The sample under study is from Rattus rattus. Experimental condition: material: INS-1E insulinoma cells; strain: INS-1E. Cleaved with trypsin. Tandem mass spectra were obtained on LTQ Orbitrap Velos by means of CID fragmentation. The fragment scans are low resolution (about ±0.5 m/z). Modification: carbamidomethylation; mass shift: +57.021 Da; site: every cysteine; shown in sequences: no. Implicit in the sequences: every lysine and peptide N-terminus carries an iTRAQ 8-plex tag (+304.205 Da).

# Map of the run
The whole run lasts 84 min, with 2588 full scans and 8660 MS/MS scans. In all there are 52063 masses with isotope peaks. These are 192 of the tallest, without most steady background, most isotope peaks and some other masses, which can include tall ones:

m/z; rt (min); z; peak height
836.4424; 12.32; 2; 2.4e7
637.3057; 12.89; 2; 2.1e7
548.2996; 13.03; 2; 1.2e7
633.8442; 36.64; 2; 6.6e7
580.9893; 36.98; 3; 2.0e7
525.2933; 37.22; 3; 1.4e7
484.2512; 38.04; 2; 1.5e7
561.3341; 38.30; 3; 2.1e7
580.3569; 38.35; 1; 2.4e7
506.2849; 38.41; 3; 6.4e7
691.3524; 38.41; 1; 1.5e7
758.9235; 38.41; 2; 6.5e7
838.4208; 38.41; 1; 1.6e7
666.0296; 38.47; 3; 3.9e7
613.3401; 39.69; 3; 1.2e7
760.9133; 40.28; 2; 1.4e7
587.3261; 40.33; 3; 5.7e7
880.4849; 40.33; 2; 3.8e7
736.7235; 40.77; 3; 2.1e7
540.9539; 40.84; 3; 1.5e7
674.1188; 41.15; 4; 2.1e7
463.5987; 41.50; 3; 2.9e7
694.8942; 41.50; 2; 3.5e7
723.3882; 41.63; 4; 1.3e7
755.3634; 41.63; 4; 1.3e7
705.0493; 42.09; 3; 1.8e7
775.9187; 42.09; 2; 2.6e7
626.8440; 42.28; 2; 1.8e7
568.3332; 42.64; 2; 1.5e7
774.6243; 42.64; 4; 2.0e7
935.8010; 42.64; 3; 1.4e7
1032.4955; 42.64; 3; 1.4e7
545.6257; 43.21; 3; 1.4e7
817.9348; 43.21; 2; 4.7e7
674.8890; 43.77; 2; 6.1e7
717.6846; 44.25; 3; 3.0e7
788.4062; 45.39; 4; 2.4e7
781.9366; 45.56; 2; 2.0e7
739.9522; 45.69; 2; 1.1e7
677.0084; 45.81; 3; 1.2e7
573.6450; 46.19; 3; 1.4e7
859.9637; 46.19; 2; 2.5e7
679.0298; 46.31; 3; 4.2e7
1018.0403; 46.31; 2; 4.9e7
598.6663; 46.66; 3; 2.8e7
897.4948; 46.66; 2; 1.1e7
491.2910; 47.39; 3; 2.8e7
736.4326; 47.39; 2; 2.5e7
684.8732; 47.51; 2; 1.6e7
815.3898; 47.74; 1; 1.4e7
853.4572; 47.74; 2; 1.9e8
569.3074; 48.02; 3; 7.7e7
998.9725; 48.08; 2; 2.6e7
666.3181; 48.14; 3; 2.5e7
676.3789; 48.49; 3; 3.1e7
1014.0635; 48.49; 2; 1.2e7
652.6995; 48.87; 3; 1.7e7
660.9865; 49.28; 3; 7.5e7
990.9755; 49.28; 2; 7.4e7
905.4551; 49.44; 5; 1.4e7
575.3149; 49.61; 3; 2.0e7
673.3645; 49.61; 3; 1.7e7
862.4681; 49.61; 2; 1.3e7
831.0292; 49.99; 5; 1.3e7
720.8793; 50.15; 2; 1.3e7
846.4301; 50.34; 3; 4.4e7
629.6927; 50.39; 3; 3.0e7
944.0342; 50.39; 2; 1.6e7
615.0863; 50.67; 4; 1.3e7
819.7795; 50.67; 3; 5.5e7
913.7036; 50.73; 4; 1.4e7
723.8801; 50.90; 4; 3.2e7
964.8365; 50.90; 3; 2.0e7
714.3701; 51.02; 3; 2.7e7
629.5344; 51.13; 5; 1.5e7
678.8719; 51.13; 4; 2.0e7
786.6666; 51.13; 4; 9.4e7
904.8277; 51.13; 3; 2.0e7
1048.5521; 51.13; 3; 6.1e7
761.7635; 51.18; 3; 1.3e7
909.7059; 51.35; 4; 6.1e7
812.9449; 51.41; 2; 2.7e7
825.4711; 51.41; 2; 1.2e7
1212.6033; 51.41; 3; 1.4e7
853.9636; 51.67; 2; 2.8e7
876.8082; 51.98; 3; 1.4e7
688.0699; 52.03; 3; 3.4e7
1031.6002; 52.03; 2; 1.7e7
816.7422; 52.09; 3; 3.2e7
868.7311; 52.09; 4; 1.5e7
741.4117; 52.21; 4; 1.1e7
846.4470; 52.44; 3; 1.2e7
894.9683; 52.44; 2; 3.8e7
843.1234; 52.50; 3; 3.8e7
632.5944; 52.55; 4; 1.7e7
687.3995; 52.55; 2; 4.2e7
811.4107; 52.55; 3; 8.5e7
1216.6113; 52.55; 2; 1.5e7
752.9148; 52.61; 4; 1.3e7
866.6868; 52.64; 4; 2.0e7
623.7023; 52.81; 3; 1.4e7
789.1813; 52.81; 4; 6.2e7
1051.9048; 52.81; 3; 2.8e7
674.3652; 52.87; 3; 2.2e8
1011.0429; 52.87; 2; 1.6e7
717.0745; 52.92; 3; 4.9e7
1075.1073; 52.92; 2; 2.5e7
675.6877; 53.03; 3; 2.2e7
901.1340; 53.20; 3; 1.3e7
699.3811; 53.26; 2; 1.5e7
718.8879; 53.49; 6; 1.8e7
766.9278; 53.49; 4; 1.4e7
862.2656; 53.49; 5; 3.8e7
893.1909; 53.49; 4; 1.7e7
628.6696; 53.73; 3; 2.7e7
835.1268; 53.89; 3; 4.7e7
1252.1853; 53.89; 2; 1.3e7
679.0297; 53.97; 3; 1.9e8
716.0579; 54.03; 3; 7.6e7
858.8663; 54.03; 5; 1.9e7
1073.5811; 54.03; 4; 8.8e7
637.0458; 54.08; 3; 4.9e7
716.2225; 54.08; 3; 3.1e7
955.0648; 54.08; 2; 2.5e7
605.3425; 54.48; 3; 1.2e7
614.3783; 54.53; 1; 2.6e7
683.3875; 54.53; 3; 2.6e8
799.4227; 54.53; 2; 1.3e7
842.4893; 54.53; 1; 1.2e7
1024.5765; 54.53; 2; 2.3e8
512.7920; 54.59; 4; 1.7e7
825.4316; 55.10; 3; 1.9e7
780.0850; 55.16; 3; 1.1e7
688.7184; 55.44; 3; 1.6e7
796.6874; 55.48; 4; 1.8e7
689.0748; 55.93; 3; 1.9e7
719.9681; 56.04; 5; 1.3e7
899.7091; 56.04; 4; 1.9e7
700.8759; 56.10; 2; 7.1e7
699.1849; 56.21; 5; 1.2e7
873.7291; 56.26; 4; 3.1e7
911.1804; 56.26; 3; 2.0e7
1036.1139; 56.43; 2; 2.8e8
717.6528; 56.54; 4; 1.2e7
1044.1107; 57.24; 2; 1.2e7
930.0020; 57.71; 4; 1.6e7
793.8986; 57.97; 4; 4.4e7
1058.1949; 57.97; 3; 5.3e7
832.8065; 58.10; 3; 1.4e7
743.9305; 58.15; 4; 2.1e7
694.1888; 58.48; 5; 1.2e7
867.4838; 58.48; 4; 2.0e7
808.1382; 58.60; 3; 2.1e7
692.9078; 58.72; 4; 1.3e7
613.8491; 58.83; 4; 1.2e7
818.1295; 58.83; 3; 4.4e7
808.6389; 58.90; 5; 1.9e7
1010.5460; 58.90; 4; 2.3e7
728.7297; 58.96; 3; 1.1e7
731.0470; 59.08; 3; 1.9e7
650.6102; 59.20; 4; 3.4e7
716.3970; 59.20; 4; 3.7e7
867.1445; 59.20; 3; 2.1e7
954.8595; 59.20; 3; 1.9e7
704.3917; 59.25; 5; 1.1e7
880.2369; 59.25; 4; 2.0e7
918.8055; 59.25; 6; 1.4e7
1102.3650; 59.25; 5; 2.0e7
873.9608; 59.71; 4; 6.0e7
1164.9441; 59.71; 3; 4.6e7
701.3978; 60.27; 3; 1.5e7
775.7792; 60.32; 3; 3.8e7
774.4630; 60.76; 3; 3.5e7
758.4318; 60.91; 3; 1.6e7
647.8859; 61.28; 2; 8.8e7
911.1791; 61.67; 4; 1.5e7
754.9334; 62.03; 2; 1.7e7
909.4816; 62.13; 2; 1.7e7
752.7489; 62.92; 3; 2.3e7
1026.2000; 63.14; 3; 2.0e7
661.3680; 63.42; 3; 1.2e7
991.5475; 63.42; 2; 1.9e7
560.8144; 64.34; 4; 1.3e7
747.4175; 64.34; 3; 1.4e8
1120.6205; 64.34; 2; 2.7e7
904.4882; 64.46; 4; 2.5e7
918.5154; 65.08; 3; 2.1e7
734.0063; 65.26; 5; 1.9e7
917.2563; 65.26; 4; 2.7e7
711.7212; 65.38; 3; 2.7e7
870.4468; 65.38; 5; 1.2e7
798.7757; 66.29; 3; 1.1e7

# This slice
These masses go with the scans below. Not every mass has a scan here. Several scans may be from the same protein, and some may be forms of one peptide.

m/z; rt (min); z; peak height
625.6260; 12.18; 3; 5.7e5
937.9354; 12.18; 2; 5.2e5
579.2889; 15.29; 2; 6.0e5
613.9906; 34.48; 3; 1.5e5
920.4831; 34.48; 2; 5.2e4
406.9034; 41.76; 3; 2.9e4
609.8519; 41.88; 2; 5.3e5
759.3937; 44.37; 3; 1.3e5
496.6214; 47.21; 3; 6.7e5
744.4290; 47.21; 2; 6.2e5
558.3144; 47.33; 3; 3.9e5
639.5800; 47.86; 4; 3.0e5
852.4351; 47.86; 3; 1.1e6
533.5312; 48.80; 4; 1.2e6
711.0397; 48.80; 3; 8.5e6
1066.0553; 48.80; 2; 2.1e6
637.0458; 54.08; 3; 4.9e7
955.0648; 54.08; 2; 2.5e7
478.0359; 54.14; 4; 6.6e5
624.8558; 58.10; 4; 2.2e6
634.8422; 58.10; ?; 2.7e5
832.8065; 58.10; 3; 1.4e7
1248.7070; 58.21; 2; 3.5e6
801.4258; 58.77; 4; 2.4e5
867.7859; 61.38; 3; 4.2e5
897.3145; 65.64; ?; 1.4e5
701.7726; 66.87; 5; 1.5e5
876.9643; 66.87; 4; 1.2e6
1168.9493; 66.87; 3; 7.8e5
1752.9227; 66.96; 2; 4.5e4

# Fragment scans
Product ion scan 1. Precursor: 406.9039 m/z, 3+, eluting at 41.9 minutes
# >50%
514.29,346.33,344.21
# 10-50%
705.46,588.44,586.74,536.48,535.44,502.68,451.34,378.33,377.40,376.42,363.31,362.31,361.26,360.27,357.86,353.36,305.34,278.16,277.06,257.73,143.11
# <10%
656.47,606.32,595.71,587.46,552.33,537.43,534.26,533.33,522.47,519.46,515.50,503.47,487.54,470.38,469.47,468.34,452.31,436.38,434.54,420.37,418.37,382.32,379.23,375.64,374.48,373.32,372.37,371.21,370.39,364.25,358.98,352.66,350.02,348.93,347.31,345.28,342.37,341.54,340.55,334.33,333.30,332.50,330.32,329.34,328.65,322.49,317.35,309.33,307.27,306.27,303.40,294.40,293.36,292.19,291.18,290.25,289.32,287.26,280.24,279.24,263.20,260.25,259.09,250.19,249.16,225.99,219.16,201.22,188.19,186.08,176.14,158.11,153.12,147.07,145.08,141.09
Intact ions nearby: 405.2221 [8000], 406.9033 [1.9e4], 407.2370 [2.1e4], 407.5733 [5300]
Putative IDs:
#1 DVSVPELR: very likely
Protein: NADPH:adrenodoxin oxidoreductase, mitochondrial (Fdxr, P56522, Rattus norvegicus)
Ions assigned:
y4: 514.29
y4^2: 257.73
b3: 606.32
b4: 705.46
b4^2: 353.36
b4-H2O^2: 344.21

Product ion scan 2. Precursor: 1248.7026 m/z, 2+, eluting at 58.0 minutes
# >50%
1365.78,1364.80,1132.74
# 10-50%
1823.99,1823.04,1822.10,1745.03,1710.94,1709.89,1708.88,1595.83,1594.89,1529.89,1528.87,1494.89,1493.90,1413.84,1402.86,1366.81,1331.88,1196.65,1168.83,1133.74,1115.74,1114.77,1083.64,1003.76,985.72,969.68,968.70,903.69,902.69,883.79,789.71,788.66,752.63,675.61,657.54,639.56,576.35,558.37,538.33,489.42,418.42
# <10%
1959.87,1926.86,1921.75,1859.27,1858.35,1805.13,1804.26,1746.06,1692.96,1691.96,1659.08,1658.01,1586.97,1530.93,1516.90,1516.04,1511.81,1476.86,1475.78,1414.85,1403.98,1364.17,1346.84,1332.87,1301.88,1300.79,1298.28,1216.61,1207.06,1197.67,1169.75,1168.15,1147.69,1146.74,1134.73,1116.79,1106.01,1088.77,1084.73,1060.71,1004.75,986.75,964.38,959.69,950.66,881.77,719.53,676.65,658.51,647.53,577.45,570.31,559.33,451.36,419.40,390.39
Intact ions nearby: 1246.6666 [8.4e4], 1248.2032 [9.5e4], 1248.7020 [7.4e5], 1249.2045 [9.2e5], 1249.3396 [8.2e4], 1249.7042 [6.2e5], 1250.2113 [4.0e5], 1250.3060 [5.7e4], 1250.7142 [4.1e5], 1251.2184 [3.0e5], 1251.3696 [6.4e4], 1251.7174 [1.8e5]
Putative IDs:
#1 LASVLNTEPALDSELTSK: near certain
Protein: Dipeptidyl peptidase 3 (Dpp3, O55096, Rattus norvegicus)
Ions assigned:
y1: 451.36
y2: 538.33
y3: 639.56
y4: 752.63
y6: 968.70
y7: 1083.64
y8: 1196.65
y10: 1364.80
y11: 1493.90
y12: 1594.89
y13: 1708.88
y14: 1822.10
b1: 418.42
b2: 489.42
b3: 576.35
b4: 675.61
b5: 788.66
b6: 902.69
b7: 1003.76
b8: 1132.74
b10: 1300.79
b11: 1413.84
b12: 1528.87
b14: 1745.03
y6-H2O: 950.66
y10-H2O: 1346.84
y11-H2O: 1475.78
y13-NH3: 1691.96
b3-H2O: 558.37
b4-H2O: 657.54
b7-H2O: 985.72
b8-H2O: 1114.77
a1: 390.39
a4: 647.53
b1 13C: 419.40
b3-H2O 13C: 559.33
b3 13C: 577.45
b4 13C: 676.65
b5 13C: 789.71
b6 13C: 903.69
y6 13C: 969.68
y7 13C: 1084.73
b8 13C: 1133.74
y8 13C: 1197.67
b10 13C: 1301.88
y10 13C: 1365.78
b11 13C: 1414.85
y11 13C: 1494.89
b12 13C: 1529.89
y12 13C: 1595.83
y13-NH3 13C: 1692.96
y13 13C: 1709.89
b14 13C: 1746.06
y14 13C: 1823.04

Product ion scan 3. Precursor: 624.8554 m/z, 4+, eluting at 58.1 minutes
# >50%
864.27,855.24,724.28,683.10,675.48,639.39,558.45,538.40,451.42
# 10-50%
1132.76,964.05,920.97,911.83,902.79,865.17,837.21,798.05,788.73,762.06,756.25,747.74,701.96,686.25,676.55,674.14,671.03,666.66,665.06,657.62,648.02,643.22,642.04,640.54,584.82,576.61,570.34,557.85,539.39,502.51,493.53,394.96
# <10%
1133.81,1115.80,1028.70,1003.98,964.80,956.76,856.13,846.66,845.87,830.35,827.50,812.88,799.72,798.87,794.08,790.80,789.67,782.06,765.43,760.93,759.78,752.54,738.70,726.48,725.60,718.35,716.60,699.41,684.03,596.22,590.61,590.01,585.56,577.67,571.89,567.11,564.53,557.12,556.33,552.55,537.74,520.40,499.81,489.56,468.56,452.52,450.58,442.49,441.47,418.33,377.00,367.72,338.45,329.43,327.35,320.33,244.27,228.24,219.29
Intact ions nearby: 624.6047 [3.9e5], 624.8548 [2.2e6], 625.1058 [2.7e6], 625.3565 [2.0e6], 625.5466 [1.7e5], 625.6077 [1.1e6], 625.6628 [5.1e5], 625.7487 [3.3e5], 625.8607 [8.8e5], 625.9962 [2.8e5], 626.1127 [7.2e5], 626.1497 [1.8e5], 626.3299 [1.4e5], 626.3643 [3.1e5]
Same neutral mass as scan 2, at another charge and at about the same time. The peaks in common include scan 2's b3, b4, b5, b8, y1, y2, y3 and y4.
Putative IDs:
#1 LASVLNTEPALDSELTSK: near certain
Protein: Dipeptidyl peptidase 3 (Dpp3, O55096, Rattus norvegicus)
Ions assigned:
y1: 451.42
y2: 538.40
y3: 639.39
y4: 752.54
y10^2: 683.10
y11^2: 747.74
y12^2: 798.05
y13^2: 855.24
y14^2: 911.83
b1: 418.33
b3: 576.61
b4: 675.48
b5: 788.73
b7^2: 502.51
b8: 1132.76
b8^2: 567.11
y2-H2O: 520.40
y10-H2O^2: 674.14
b3-H2O: 558.45
b4-H2O: 657.62
b10-H2O^2: 642.04
b12-H2O^2: 756.25
b14-H2O^2: 864.27
b6 or y14-H2O^2: 902.79
y1 13C: 452.52
y2 13C: 539.39
b3 13C: 577.67
y3 13C: 640.54
b4 13C: 676.55
b5 13C: 789.67
b8 13C: 1133.81

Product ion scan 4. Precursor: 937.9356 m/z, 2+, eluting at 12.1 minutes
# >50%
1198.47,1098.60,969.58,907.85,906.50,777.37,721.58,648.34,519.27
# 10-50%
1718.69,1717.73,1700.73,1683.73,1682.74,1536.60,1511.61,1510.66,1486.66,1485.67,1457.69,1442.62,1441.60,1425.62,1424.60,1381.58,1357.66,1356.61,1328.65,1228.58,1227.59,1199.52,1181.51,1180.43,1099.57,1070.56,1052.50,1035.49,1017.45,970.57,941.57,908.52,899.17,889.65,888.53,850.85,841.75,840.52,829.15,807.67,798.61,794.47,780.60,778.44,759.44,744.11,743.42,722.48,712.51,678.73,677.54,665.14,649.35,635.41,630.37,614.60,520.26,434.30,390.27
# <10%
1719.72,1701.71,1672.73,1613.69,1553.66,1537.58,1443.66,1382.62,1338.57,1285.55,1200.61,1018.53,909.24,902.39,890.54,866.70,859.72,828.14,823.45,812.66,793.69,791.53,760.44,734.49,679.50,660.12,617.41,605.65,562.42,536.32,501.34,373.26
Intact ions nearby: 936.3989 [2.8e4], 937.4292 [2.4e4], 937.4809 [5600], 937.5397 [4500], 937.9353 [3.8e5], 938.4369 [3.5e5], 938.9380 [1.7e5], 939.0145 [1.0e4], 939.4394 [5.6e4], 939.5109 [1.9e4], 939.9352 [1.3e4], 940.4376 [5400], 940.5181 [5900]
Putative IDs:
#1 ESRYEEEEEQSR: near certain
Protein: FACT complex subunit (Supt16h, D4A4J0, Rattus norvegicus)
Ions assigned:
y3: 390.27
y4: 519.27
y5: 648.34
y6: 777.37
y7: 906.50
y8: 1035.49
y9: 1198.47
y11: 1441.60
y11^2: 721.58
b1: 434.30
b3: 677.54
b4: 840.52
b5: 969.58
b6: 1098.60
b7: 1227.59
b8: 1356.61
b9: 1485.67
b10: 1613.69
b11: 1700.73
y3-NH3: 373.26
y5-H2O: 630.37
y8-H2O: 1017.45
y11-NH3: 1424.60
b4-NH3: 823.45
b8-H2O: 1338.57
b9-H2O^2: 734.49
b11-H2O: 1682.74
a5: 941.57
a6: 1070.56
a8: 1328.65
a9: 1457.69
a11: 1672.73
y4 13C: 520.26
y6 13C: 778.44
b5 13C: 970.57
y8-H2O 13C: 1018.53
b6 13C: 1099.57
y9 13C: 1199.52
b7 13C: 1228.58
b8 13C: 1357.66
y11-NH3 13C: 1425.62
y11 13C: 1442.62
b9 13C: 1486.66
b11 13C: 1701.71

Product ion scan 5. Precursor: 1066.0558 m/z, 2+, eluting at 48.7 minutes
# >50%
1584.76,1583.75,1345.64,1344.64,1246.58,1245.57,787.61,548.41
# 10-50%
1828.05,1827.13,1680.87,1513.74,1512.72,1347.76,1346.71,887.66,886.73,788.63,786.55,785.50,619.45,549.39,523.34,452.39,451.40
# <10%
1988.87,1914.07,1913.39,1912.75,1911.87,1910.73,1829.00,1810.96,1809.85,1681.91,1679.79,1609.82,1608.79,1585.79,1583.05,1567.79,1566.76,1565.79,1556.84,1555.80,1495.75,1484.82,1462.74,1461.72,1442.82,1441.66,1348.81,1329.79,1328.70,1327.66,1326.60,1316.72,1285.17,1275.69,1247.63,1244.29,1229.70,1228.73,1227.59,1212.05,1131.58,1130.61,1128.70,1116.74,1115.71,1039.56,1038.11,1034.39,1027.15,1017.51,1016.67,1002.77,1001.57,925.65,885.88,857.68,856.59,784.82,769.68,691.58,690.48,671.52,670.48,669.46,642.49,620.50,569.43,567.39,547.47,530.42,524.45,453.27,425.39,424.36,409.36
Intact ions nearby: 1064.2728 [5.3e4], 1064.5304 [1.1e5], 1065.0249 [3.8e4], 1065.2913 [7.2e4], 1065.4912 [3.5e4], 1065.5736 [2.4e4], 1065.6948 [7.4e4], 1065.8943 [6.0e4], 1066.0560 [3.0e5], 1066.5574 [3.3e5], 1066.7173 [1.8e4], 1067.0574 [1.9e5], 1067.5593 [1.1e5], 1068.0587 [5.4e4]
Putative IDs:
#1 FAFDACNDVPAAPK: near certain
Protein: Scaffold attachment factor B1 (Safb, O88453, Rattus norvegicus)
Ions assigned:
y1: 451.40
y2: 548.41
y3: 619.45
y4: 690.48
y5: 787.61
y6: 886.73
y7: 1001.57
y8: 1115.71
y9: 1275.69
y10: 1346.71
y11: 1461.72
y12: 1608.79
y13: 1679.79
b1: 452.39
b2: 523.34
b3: 670.48
b4: 785.50
b5: 856.59
b6: 1016.67
b7: 1130.61
b8: 1245.57
b9: 1344.64
b10: 1441.66
b11: 1512.72
b12: 1583.75
b13: 1680.87
y2-H2O: 530.42
b8-H2O: 1227.59
b9-H2O: 1326.60
b9-NH3: 1327.66
b11-NH3: 1495.75
b12-H2O: 1565.79
b12-NH3: 1566.76
a1: 424.36
a3: 642.49
a12: 1555.80
b1 13C: 453.27
b2 13C: 524.45
y2 13C: 549.39
y3 13C: 620.50
b3 13C: 671.52
y4 13C: 691.58
b4 13C: 786.55
y5 13C: 788.63
b5 13C: 857.68
y6 13C: 887.66
b6 13C: 1017.51
y8 13C: 1116.74
b7 13C: 1131.58
b8-H2O 13C: 1228.73
b8 13C: 1246.58
b9 13C: 1345.64
y10 13C: 1347.76
b11 13C: 1513.74
b12-NH3 13C: 1567.79
b12 13C: 1584.76
y12 13C: 1609.82
b13 13C: 1681.91

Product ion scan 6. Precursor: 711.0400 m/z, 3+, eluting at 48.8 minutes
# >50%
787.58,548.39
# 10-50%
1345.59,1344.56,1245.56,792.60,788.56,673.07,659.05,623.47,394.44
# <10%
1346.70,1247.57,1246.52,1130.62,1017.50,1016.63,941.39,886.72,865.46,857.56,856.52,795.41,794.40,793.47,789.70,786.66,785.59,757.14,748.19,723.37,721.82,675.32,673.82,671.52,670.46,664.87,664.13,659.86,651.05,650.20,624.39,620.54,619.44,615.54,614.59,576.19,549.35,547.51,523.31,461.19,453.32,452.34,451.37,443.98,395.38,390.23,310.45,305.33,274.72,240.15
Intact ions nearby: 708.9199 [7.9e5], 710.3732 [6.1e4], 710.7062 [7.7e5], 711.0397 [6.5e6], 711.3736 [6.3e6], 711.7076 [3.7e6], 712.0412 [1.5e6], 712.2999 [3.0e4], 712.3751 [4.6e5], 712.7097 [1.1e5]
Same neutral mass as scan 5, in a different charge state and at about the same time. Recurring here: that scan's b6, b7, b8, b9, y1, y2, y3 and y5.
Putative IDs:
#1 FAFDACNDVPAAPK: near certain
Protein: Scaffold attachment factor B1 (Safb, O88453, Rattus norvegicus)
Ions assigned:
y1: 451.37
y2: 548.39
y2^2: 274.72
y3: 619.44
y5: 787.58
y5^2: 394.44
y6^2: 443.98
b1: 452.34
b2: 523.31
b3: 670.46
b4: 785.59
b5: 856.52
b6: 1016.63
b7: 1130.62
b8: 1245.56
b8^2: 623.47
b9: 1344.56
b9^2: 673.07
b11^2: 757.14
b12^2: 792.60
b1 13C: 453.32
y2 13C: 549.35
y3 13C: 620.54
b3 13C: 671.52
y5 13C: 788.56
b5 13C: 857.56
b6 13C: 1017.50
b8 13C: 1246.52
b9 13C: 1345.59

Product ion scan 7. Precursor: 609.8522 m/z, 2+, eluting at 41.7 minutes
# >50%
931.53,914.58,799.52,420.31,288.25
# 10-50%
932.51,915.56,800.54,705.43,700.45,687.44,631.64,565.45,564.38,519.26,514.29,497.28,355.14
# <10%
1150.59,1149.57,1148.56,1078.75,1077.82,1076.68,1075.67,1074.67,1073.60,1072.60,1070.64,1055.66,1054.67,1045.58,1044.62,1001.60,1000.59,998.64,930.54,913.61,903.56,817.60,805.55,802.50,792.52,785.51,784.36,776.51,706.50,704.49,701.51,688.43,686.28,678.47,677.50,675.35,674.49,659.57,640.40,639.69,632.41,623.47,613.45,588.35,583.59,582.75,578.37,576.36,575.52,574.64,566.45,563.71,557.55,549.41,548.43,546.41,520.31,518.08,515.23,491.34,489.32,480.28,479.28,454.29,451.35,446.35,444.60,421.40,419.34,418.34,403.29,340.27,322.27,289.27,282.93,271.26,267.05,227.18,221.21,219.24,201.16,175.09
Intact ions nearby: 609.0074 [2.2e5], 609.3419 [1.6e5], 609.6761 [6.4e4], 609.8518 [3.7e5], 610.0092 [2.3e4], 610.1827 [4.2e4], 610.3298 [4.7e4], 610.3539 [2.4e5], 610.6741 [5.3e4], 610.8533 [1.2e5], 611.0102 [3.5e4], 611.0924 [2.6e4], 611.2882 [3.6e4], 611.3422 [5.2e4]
Putative IDs:
#1 DVSVPELR: near certain
Protein: NADPH:adrenodoxin oxidoreductase, mitochondrial (Fdxr, P56522, Rattus norvegicus)
Ions assigned:
y1: 175.09
y2: 288.25
y4: 514.29
y5: 613.45
y6: 700.45
y7: 799.52
b1: 420.31
b2: 519.26
b4: 705.43
b5: 802.50
b6: 931.53
b7: 1044.62
y2-NH3: 271.26
y4-NH3: 497.28
b3-H2O: 588.35
b4-H2O: 687.44
b6-H2O: 913.61
a2: 491.34
a3: 578.37
a4: 677.50
a6: 903.56
b1 13C: 421.40
y4 13C: 515.23
b2 13C: 520.31
b4-H2O 13C: 688.43
y6 13C: 701.51
b4 13C: 706.50
y7 13C: 800.54
b6 13C: 932.51

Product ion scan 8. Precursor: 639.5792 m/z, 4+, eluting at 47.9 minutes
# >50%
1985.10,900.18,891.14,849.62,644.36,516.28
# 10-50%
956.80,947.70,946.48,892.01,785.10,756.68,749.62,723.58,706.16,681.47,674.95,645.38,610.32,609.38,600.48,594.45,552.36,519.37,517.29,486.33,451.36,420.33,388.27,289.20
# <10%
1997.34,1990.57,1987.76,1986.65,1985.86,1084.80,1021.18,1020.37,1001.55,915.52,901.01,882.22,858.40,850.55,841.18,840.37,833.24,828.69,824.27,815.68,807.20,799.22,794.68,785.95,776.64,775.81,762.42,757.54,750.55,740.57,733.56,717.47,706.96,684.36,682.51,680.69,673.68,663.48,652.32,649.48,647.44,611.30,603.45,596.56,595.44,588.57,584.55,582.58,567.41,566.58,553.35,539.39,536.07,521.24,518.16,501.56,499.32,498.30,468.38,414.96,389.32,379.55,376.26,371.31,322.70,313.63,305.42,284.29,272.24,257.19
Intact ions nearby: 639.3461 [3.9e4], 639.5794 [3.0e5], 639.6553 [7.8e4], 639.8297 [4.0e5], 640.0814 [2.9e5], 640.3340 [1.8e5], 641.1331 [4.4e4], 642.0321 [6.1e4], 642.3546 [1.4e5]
Putative IDs:
#1 DVQDESYRLSAETLQQVNR: near certain
Protein: Pseudouridylate synthase 1 homolog (Pus1, Q4KM92, Rattus norvegicus)
Ions assigned:
y2: 289.20
y3: 388.27
y4: 516.28
y5: 644.36
y5^2: 322.70
y7: 858.40
b1: 420.33
b2: 519.37
b3: 647.44
b4: 762.42
b8^2: 649.48
b9^2: 706.16
b10^2: 749.62
b11^2: 785.10
b12^2: 849.62
b13^2: 900.18
b14^2: 956.80
b16^2: 1084.80
y2-NH3: 272.24
y3-NH3: 371.31
y4-H2O: 498.30
y4-NH3: 499.32
b13-H2O^2: 891.14
b14-H2O^2: 947.70
y3 13C: 389.32
y4 13C: 517.29
y5 13C: 645.38

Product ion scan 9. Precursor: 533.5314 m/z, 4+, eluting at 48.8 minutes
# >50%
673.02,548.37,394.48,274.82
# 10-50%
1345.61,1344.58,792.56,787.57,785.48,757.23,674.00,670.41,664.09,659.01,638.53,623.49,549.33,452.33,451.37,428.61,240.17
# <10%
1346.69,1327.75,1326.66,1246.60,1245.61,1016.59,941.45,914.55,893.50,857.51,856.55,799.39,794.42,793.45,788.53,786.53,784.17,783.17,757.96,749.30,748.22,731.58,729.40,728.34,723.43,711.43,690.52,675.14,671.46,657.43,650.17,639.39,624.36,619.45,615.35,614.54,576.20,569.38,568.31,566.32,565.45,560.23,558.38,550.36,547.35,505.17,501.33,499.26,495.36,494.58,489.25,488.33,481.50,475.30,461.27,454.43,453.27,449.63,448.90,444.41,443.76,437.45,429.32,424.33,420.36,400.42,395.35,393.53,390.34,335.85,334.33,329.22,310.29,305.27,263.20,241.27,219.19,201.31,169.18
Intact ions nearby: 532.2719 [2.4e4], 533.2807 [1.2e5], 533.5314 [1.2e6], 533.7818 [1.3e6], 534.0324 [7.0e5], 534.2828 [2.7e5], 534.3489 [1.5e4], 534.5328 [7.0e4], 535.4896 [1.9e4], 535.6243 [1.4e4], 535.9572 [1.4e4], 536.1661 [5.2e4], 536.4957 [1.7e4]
The same neutral mass as scan 5, in a different charge state and at about the same time. Recurring here: that scan's b6, b8, b9, y1, y2, y3, y4 and y5.
Putative IDs:
#1 FAFDACNDVPAAPK: near certain
Protein: Scaffold attachment factor B1 (Safb, O88453, Rattus norvegicus)
Ions assigned:
y1: 451.37
y2: 548.37
y2^2: 274.82
y3: 619.45
y3^2: 310.29
y4: 690.52
y5: 787.57
y5^2: 394.48
y7^2: 501.33
y8^2: 558.38
y9^2: 638.53
y11^2: 731.58
b1: 452.33
b3: 670.41
b4: 785.48
b5: 856.55
b6: 1016.59
b8: 1245.61
b8^2: 623.49
b9: 1344.58
b9^2: 673.02
b11^2: 757.23
b12^2: 792.56
b9-H2O: 1326.66
b9-H2O^2: 664.09
a1: 424.33
a2: 495.36
b1 13C: 453.27
y2 13C: 549.33
b3 13C: 671.46
b4 13C: 786.53
y5 13C: 788.53
b5 13C: 857.51
b8 13C: 1246.60
b9-H2O 13C: 1327.75
b9 13C: 1345.61

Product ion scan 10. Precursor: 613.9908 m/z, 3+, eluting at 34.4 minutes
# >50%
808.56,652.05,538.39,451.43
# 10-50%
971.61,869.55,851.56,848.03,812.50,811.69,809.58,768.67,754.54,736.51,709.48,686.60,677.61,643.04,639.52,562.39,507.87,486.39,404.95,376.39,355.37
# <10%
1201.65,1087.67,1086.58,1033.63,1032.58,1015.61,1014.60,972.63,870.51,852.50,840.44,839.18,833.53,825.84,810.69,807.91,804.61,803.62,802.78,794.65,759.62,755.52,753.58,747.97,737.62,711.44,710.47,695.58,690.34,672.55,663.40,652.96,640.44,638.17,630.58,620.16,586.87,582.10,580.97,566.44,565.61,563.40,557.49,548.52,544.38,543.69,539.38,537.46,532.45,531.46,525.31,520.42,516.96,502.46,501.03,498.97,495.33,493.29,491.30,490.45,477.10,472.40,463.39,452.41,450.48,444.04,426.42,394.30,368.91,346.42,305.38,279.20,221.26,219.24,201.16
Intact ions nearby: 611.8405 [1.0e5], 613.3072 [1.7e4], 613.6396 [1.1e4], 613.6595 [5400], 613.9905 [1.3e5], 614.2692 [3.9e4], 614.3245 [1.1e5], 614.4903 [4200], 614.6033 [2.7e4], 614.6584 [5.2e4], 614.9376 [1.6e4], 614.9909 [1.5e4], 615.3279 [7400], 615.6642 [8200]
Putative IDs:
#1 ASVM(ox)VYDDTSK: near certain
Protein: Ena/VASP-like protein (Evl, O08719, Rattus norvegicus)
Ions assigned:
y1: 451.43
y2: 538.39
y3: 639.52
y4: 754.54
y5: 869.55
y6: 1032.58
y6^2: 516.96
y7^2: 566.44
b1: 376.39
b2: 463.39
b3: 562.39
b4: 709.48
b4^2: 355.37
b5: 808.56
b5^2: 404.95
b6: 971.61
b6^2: 486.39
b7: 1086.58
b8: 1201.65
b9^2: 652.05
y2-H2O: 520.42
y4-H2O: 736.51
y5-H2O: 851.56
y6-H2O^2: 507.87
b9-H2O^2: 643.04
b10-H2O^2: 686.60
y1 13C: 452.41
y2 13C: 539.38
b3 13C: 563.40
y3 13C: 640.44
b4 13C: 710.47
y4-H2O 13C: 737.62
y4 13C: 755.52
b5 13C: 809.58
y5 13C: 870.51
b6 13C: 972.63
y6 13C: 1033.63
b7 13C: 1087.67

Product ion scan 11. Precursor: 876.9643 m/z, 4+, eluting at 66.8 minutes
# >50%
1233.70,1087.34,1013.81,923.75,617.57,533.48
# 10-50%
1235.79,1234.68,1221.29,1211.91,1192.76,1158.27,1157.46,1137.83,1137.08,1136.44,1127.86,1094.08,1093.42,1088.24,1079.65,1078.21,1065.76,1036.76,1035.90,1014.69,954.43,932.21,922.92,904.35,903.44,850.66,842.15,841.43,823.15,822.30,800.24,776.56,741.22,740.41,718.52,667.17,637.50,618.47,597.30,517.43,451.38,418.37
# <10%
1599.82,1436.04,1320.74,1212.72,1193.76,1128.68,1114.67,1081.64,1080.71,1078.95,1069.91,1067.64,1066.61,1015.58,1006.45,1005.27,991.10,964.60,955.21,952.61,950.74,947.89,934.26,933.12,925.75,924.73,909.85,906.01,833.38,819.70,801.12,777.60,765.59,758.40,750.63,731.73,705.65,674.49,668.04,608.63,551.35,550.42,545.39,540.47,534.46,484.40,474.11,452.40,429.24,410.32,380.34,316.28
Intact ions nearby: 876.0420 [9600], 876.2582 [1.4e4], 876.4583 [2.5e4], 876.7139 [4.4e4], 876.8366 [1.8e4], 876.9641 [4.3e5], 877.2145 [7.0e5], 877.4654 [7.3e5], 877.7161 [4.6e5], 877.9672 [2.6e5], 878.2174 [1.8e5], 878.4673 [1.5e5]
Putative IDs:
#1 IVTSASTDLQDYTYYFVPAPW(diox)LSVK: very likely
Protein: AP-2 complex subunit alpha-2 (Ap2a2, P18484, Rattus norvegicus)
Ions assigned:
y1: 451.38
y2: 550.42
y3: 637.50
y4: 750.63
y6: 1065.76
y8: 1233.70
y8^2: 617.57
y9^2: 667.17
y10^2: 740.41
y11^2: 822.30
y12^2: 903.44
y13^2: 954.43
y14^2: 1035.90
y15^2: 1093.42
y16^2: 1157.46
b1: 418.37
b2: 517.43
b4: 705.65
b5: 776.56
b7: 964.60
b8: 1079.65
b9: 1192.76
b10: 1320.74
b12^2: 800.24
b13^2: 850.66
b14^2: 932.21
b15^2: 1013.81
b16^2: 1087.34
y5-H2O: 950.74
b13-H2O^2: 841.43
b14-H2O^2: 922.92
b16-H2O^2: 1078.21
b17-H2O^2: 1127.86
b19-H2O^2: 1211.91
y6^2 or y2-NH3: 533.48
b17^2 or y7: 1136.44
y1 13C: 452.40
b5 13C: 777.60
y6 13C: 1066.61
b8 13C: 1080.71
b9 13C: 1193.76
y8 13C: 1234.68

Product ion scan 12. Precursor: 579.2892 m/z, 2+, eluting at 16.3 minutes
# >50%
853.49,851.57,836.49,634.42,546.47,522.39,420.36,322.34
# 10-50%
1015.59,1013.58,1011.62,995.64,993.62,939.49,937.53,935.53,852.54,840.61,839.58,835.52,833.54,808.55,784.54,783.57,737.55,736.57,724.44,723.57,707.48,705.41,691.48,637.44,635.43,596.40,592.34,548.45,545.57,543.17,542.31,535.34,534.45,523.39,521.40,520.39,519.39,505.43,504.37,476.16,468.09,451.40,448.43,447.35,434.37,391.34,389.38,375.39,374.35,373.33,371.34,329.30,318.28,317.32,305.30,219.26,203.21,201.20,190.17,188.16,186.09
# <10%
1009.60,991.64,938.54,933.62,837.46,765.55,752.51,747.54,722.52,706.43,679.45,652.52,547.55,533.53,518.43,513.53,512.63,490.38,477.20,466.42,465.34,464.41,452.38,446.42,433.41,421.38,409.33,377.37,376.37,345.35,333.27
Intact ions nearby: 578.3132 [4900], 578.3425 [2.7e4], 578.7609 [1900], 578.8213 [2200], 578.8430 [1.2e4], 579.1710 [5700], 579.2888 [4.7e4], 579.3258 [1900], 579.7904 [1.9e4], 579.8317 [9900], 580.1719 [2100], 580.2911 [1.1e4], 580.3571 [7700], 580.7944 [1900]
Putative IDs:
#1 ESGEEFR: likely
Protein: Alpha-2-macroglobulin receptor-associated protein (Lrpap1, Q99068, Rattus norvegicus), if the peptide is right
Ions assigned:
y2: 322.34
y3: 451.40
y5: 637.44
y6: 724.44
b1: 434.37
b2: 521.40
b4: 707.48
b5: 836.49
y2-NH3: 305.30
y3-H2O: 433.41
a4: 679.45
y3 13C: 452.38
b5 13C: 837.46

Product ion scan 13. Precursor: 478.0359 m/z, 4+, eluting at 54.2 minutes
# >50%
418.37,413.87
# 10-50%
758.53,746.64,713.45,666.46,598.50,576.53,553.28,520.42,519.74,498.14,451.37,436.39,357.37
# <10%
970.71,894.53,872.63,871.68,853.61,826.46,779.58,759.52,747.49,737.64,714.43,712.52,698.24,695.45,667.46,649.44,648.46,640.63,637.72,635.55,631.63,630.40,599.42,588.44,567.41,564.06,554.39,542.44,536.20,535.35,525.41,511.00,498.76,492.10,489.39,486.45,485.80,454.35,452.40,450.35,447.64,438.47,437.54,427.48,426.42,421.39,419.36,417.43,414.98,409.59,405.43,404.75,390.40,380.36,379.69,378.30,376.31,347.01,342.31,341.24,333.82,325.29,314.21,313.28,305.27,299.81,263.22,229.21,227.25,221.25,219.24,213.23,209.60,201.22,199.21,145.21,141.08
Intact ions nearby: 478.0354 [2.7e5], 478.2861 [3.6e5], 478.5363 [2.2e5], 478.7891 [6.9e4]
Putative IDs:
#1 IPDQLVILDM(ox)K: near certain
Protein: Transmembrane emp24 domain-containing protein 10 (Tmed10, Q63584, Rattus norvegicus)
Ions assigned:
y1: 451.37
y2: 598.50
y2^2: 299.81
y3: 713.45
y3^2: 357.37
y4^2: 413.87
y6^2: 519.74
y7^2: 576.53
y8^2: 640.63
y10^2: 746.64
b1: 418.37
b3: 630.40
b4: 758.53
b5: 871.68
b5^2: 436.39
b7^2: 542.44
y3-H2O: 695.45
a1: 390.40
b1 13C: 419.36
y1 13C: 452.40
y2 13C: 599.42
y3 13C: 714.43
b4 13C: 759.52
b5 13C: 872.63

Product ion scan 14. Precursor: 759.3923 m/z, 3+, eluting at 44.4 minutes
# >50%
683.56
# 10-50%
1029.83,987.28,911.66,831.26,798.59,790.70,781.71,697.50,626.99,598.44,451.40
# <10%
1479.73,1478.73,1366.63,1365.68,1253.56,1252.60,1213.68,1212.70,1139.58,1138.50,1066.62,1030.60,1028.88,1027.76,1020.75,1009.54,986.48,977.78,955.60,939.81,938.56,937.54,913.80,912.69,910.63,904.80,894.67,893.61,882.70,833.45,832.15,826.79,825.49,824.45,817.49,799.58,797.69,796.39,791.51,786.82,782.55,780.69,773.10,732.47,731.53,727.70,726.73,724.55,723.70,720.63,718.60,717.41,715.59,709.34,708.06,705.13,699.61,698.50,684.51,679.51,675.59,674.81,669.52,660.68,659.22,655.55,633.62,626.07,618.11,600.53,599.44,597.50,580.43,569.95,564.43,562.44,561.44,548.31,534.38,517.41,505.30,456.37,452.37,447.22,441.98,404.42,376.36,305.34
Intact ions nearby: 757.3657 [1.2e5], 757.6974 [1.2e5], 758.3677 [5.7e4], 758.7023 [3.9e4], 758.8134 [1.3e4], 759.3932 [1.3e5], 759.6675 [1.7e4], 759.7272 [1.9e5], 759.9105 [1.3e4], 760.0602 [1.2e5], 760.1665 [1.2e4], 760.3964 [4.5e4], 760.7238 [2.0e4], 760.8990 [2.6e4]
Putative IDs:
#1 AGDM(ox)ENAENILTVM(ox)K: near certain
Protein: a variant or close relative of Leucine-rich PPR motif-containing protein, mitochondrial (Lrpprc, Q5SGE0, Rattus norvegicus)
Ions assigned:
y1: 451.40
y2: 598.44
y3: 697.50
y4: 798.59
y5: 911.66
y5^2: 456.37
b1: 376.36
b5: 824.45
b6: 938.56
b7: 1009.54
b7^2: 505.30
b8: 1138.50
b9: 1252.60
b9^2: 626.99
b10: 1365.68
b10^2: 683.56
b11: 1478.73
b12^2: 790.70
y2-H2O: 580.43
y5-H2O: 893.61
b12-H2O^2: 781.71
b13-H2O^2: 831.26
y1 13C: 452.37
y2 13C: 599.44
y3 13C: 698.50
y4 13C: 799.58
y5 13C: 912.69
b8 13C: 1139.58
b9 13C: 1253.56
b10 13C: 1366.63
b11 13C: 1479.73

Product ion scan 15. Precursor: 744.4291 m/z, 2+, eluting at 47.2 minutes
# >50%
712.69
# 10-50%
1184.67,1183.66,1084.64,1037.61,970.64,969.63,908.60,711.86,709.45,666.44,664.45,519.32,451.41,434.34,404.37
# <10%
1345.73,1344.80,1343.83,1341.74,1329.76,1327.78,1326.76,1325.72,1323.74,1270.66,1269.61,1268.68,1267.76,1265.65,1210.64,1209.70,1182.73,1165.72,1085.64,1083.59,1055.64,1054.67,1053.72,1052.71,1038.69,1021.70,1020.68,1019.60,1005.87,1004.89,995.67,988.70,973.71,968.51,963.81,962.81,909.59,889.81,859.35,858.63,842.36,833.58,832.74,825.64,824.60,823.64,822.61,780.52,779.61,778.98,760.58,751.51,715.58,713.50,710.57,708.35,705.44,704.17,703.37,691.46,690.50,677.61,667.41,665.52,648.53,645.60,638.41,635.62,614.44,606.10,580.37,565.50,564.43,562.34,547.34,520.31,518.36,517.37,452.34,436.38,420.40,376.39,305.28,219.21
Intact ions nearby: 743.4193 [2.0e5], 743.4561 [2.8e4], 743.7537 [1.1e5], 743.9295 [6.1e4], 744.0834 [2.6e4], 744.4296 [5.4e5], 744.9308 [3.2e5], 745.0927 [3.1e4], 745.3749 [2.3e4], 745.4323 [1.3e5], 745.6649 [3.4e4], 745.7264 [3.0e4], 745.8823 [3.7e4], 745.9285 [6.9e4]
Putative IDs:
#1 VDFIEEK: near certain
Protein: Mitochondrial ribosomal protein L39 (Mrpl39, A0A8I6A9P7, Rattus norvegicus)
Ions assigned:
y1: 451.41
y2: 580.37
y3: 709.45
y4: 822.61
y5: 969.63
y6: 1084.64
b1: 404.37
b2: 519.32
b3: 666.44
b4: 779.61
b5: 908.60
b6: 1037.61
y1-NH3: 434.34
y3-H2O: 691.46
b3-H2O: 648.53
b6-H2O: 1019.60
a1: 376.39
a3: 638.41
a4: 751.51
y1 13C: 452.34
b2 13C: 520.31
b3 13C: 667.41
y3 13C: 710.57
b4 13C: 780.52
y4 13C: 823.64
b5 13C: 909.59
y5 13C: 970.64
b6-H2O 13C: 1020.68
b6 13C: 1038.69
y6 13C: 1085.64

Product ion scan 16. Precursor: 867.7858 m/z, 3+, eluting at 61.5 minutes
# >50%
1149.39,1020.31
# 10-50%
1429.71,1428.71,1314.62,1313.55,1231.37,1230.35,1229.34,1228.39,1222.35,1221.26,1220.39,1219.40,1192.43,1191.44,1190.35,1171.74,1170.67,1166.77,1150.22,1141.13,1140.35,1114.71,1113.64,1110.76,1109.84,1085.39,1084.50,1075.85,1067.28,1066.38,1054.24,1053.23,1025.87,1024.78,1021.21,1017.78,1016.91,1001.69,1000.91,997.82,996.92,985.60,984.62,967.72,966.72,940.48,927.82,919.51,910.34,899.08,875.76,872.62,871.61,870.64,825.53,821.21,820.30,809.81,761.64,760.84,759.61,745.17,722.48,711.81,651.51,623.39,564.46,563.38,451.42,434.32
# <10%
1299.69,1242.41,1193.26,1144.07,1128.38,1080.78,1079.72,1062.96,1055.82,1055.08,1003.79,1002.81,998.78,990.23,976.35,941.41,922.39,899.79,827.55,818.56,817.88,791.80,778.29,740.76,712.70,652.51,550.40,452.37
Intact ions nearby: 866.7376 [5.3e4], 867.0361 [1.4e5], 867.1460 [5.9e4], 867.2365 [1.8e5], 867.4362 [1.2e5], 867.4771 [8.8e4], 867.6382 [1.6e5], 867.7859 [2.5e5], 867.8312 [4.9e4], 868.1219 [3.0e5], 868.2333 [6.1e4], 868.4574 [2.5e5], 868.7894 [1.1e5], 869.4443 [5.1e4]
Putative IDs:
#1 EEPVLFLRAEEDFVSYTPR: near certain
Protein: Paladin (Pald1, D3ZCT5, Rattus norvegicus)
Ions assigned:
y5: 623.39
y6: 722.48
y8: 984.62
y9: 1113.64
y11: 1313.55
y15^2: 922.39
y17^2: 1020.31
b1: 434.32
b2: 563.38
b4: 759.61
b5: 872.62
b10^2: 745.17
b11^2: 809.81
b13^2: 940.48
b14^2: 990.23
b2 13C: 564.46
y8 13C: 985.60
y11 13C: 1314.62

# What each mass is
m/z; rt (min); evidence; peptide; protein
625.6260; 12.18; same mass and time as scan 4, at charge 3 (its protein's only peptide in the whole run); ESRYEEEEEQSR; Supt16h (rests on one peptide)
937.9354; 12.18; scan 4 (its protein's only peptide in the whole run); ESRYEEEEEQSR; Supt16h (rests on one peptide)
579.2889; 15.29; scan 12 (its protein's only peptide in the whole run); ESGEEFR (uncertain); Lrpap1, if the peptide is right (rests on one peptide)
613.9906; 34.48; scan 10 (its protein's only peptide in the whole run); ASVM(ox)VYDDTSK; Evl (rests on one peptide)
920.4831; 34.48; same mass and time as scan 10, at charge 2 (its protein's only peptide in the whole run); ASVM(ox)VYDDTSK; Evl (rests on one peptide)
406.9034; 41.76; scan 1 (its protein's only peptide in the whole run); DVSVPELR; Fdxr (rests on one peptide)
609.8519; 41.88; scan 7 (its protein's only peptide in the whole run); DVSVPELR; Fdxr (rests on one peptide)
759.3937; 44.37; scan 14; AGDM(ox)ENAENILTVM(ox)K; a variant or close relative of Lrpprc
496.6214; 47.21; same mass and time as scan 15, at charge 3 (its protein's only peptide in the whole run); VDFIEEK; Mrpl39 (rests on one peptide)
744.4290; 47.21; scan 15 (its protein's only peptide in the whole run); VDFIEEK; Mrpl39 (rests on one peptide)
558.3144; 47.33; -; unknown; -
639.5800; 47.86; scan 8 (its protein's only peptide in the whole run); DVQDESYRLSAETLQQVNR; Pus1 (rests on one peptide)
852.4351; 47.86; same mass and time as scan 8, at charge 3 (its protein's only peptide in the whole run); DVQDESYRLSAETLQQVNR; Pus1 (rests on one peptide)
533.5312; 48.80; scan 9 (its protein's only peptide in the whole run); FAFDACNDVPAAPK; Safb (rests on one peptide)
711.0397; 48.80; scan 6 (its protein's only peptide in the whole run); FAFDACNDVPAAPK; Safb (rests on one peptide)
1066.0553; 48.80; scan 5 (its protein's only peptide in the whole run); FAFDACNDVPAAPK; Safb (rests on one peptide)
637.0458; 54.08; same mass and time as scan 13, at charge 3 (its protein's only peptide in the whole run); IPDQLVILDM(ox)K; Tmed10 (rests on one peptide)
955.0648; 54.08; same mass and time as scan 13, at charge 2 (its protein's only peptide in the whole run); IPDQLVILDM(ox)K; Tmed10 (rests on one peptide)
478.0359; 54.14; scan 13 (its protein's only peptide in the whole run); IPDQLVILDM(ox)K; Tmed10 (rests on one peptide)
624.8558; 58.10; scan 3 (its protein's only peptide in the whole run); LASVLNTEPALDSELTSK; Dpp3 (rests on one peptide)
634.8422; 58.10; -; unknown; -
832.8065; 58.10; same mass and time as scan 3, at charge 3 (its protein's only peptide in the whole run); LASVLNTEPALDSELTSK; Dpp3 (rests on one peptide)
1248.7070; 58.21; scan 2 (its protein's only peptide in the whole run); LASVLNTEPALDSELTSK; Dpp3 (rests on one peptide)
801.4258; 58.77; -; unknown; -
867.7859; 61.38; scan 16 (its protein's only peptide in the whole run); EEPVLFLRAEEDFVSYTPR; Pald1 (rests on one peptide)
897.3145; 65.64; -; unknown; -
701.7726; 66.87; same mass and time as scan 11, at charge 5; IVTSASTDLQDYTYYFVPAPW(diox)LSVK; Ap2a2
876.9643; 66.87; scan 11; IVTSASTDLQDYTYYFVPAPW(diox)LSVK; Ap2a2
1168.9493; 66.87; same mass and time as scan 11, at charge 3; IVTSASTDLQDYTYYFVPAPW(diox)LSVK; Ap2a2
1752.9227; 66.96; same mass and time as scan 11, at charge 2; IVTSASTDLQDYTYYFVPAPW(diox)LSVK; Ap2a2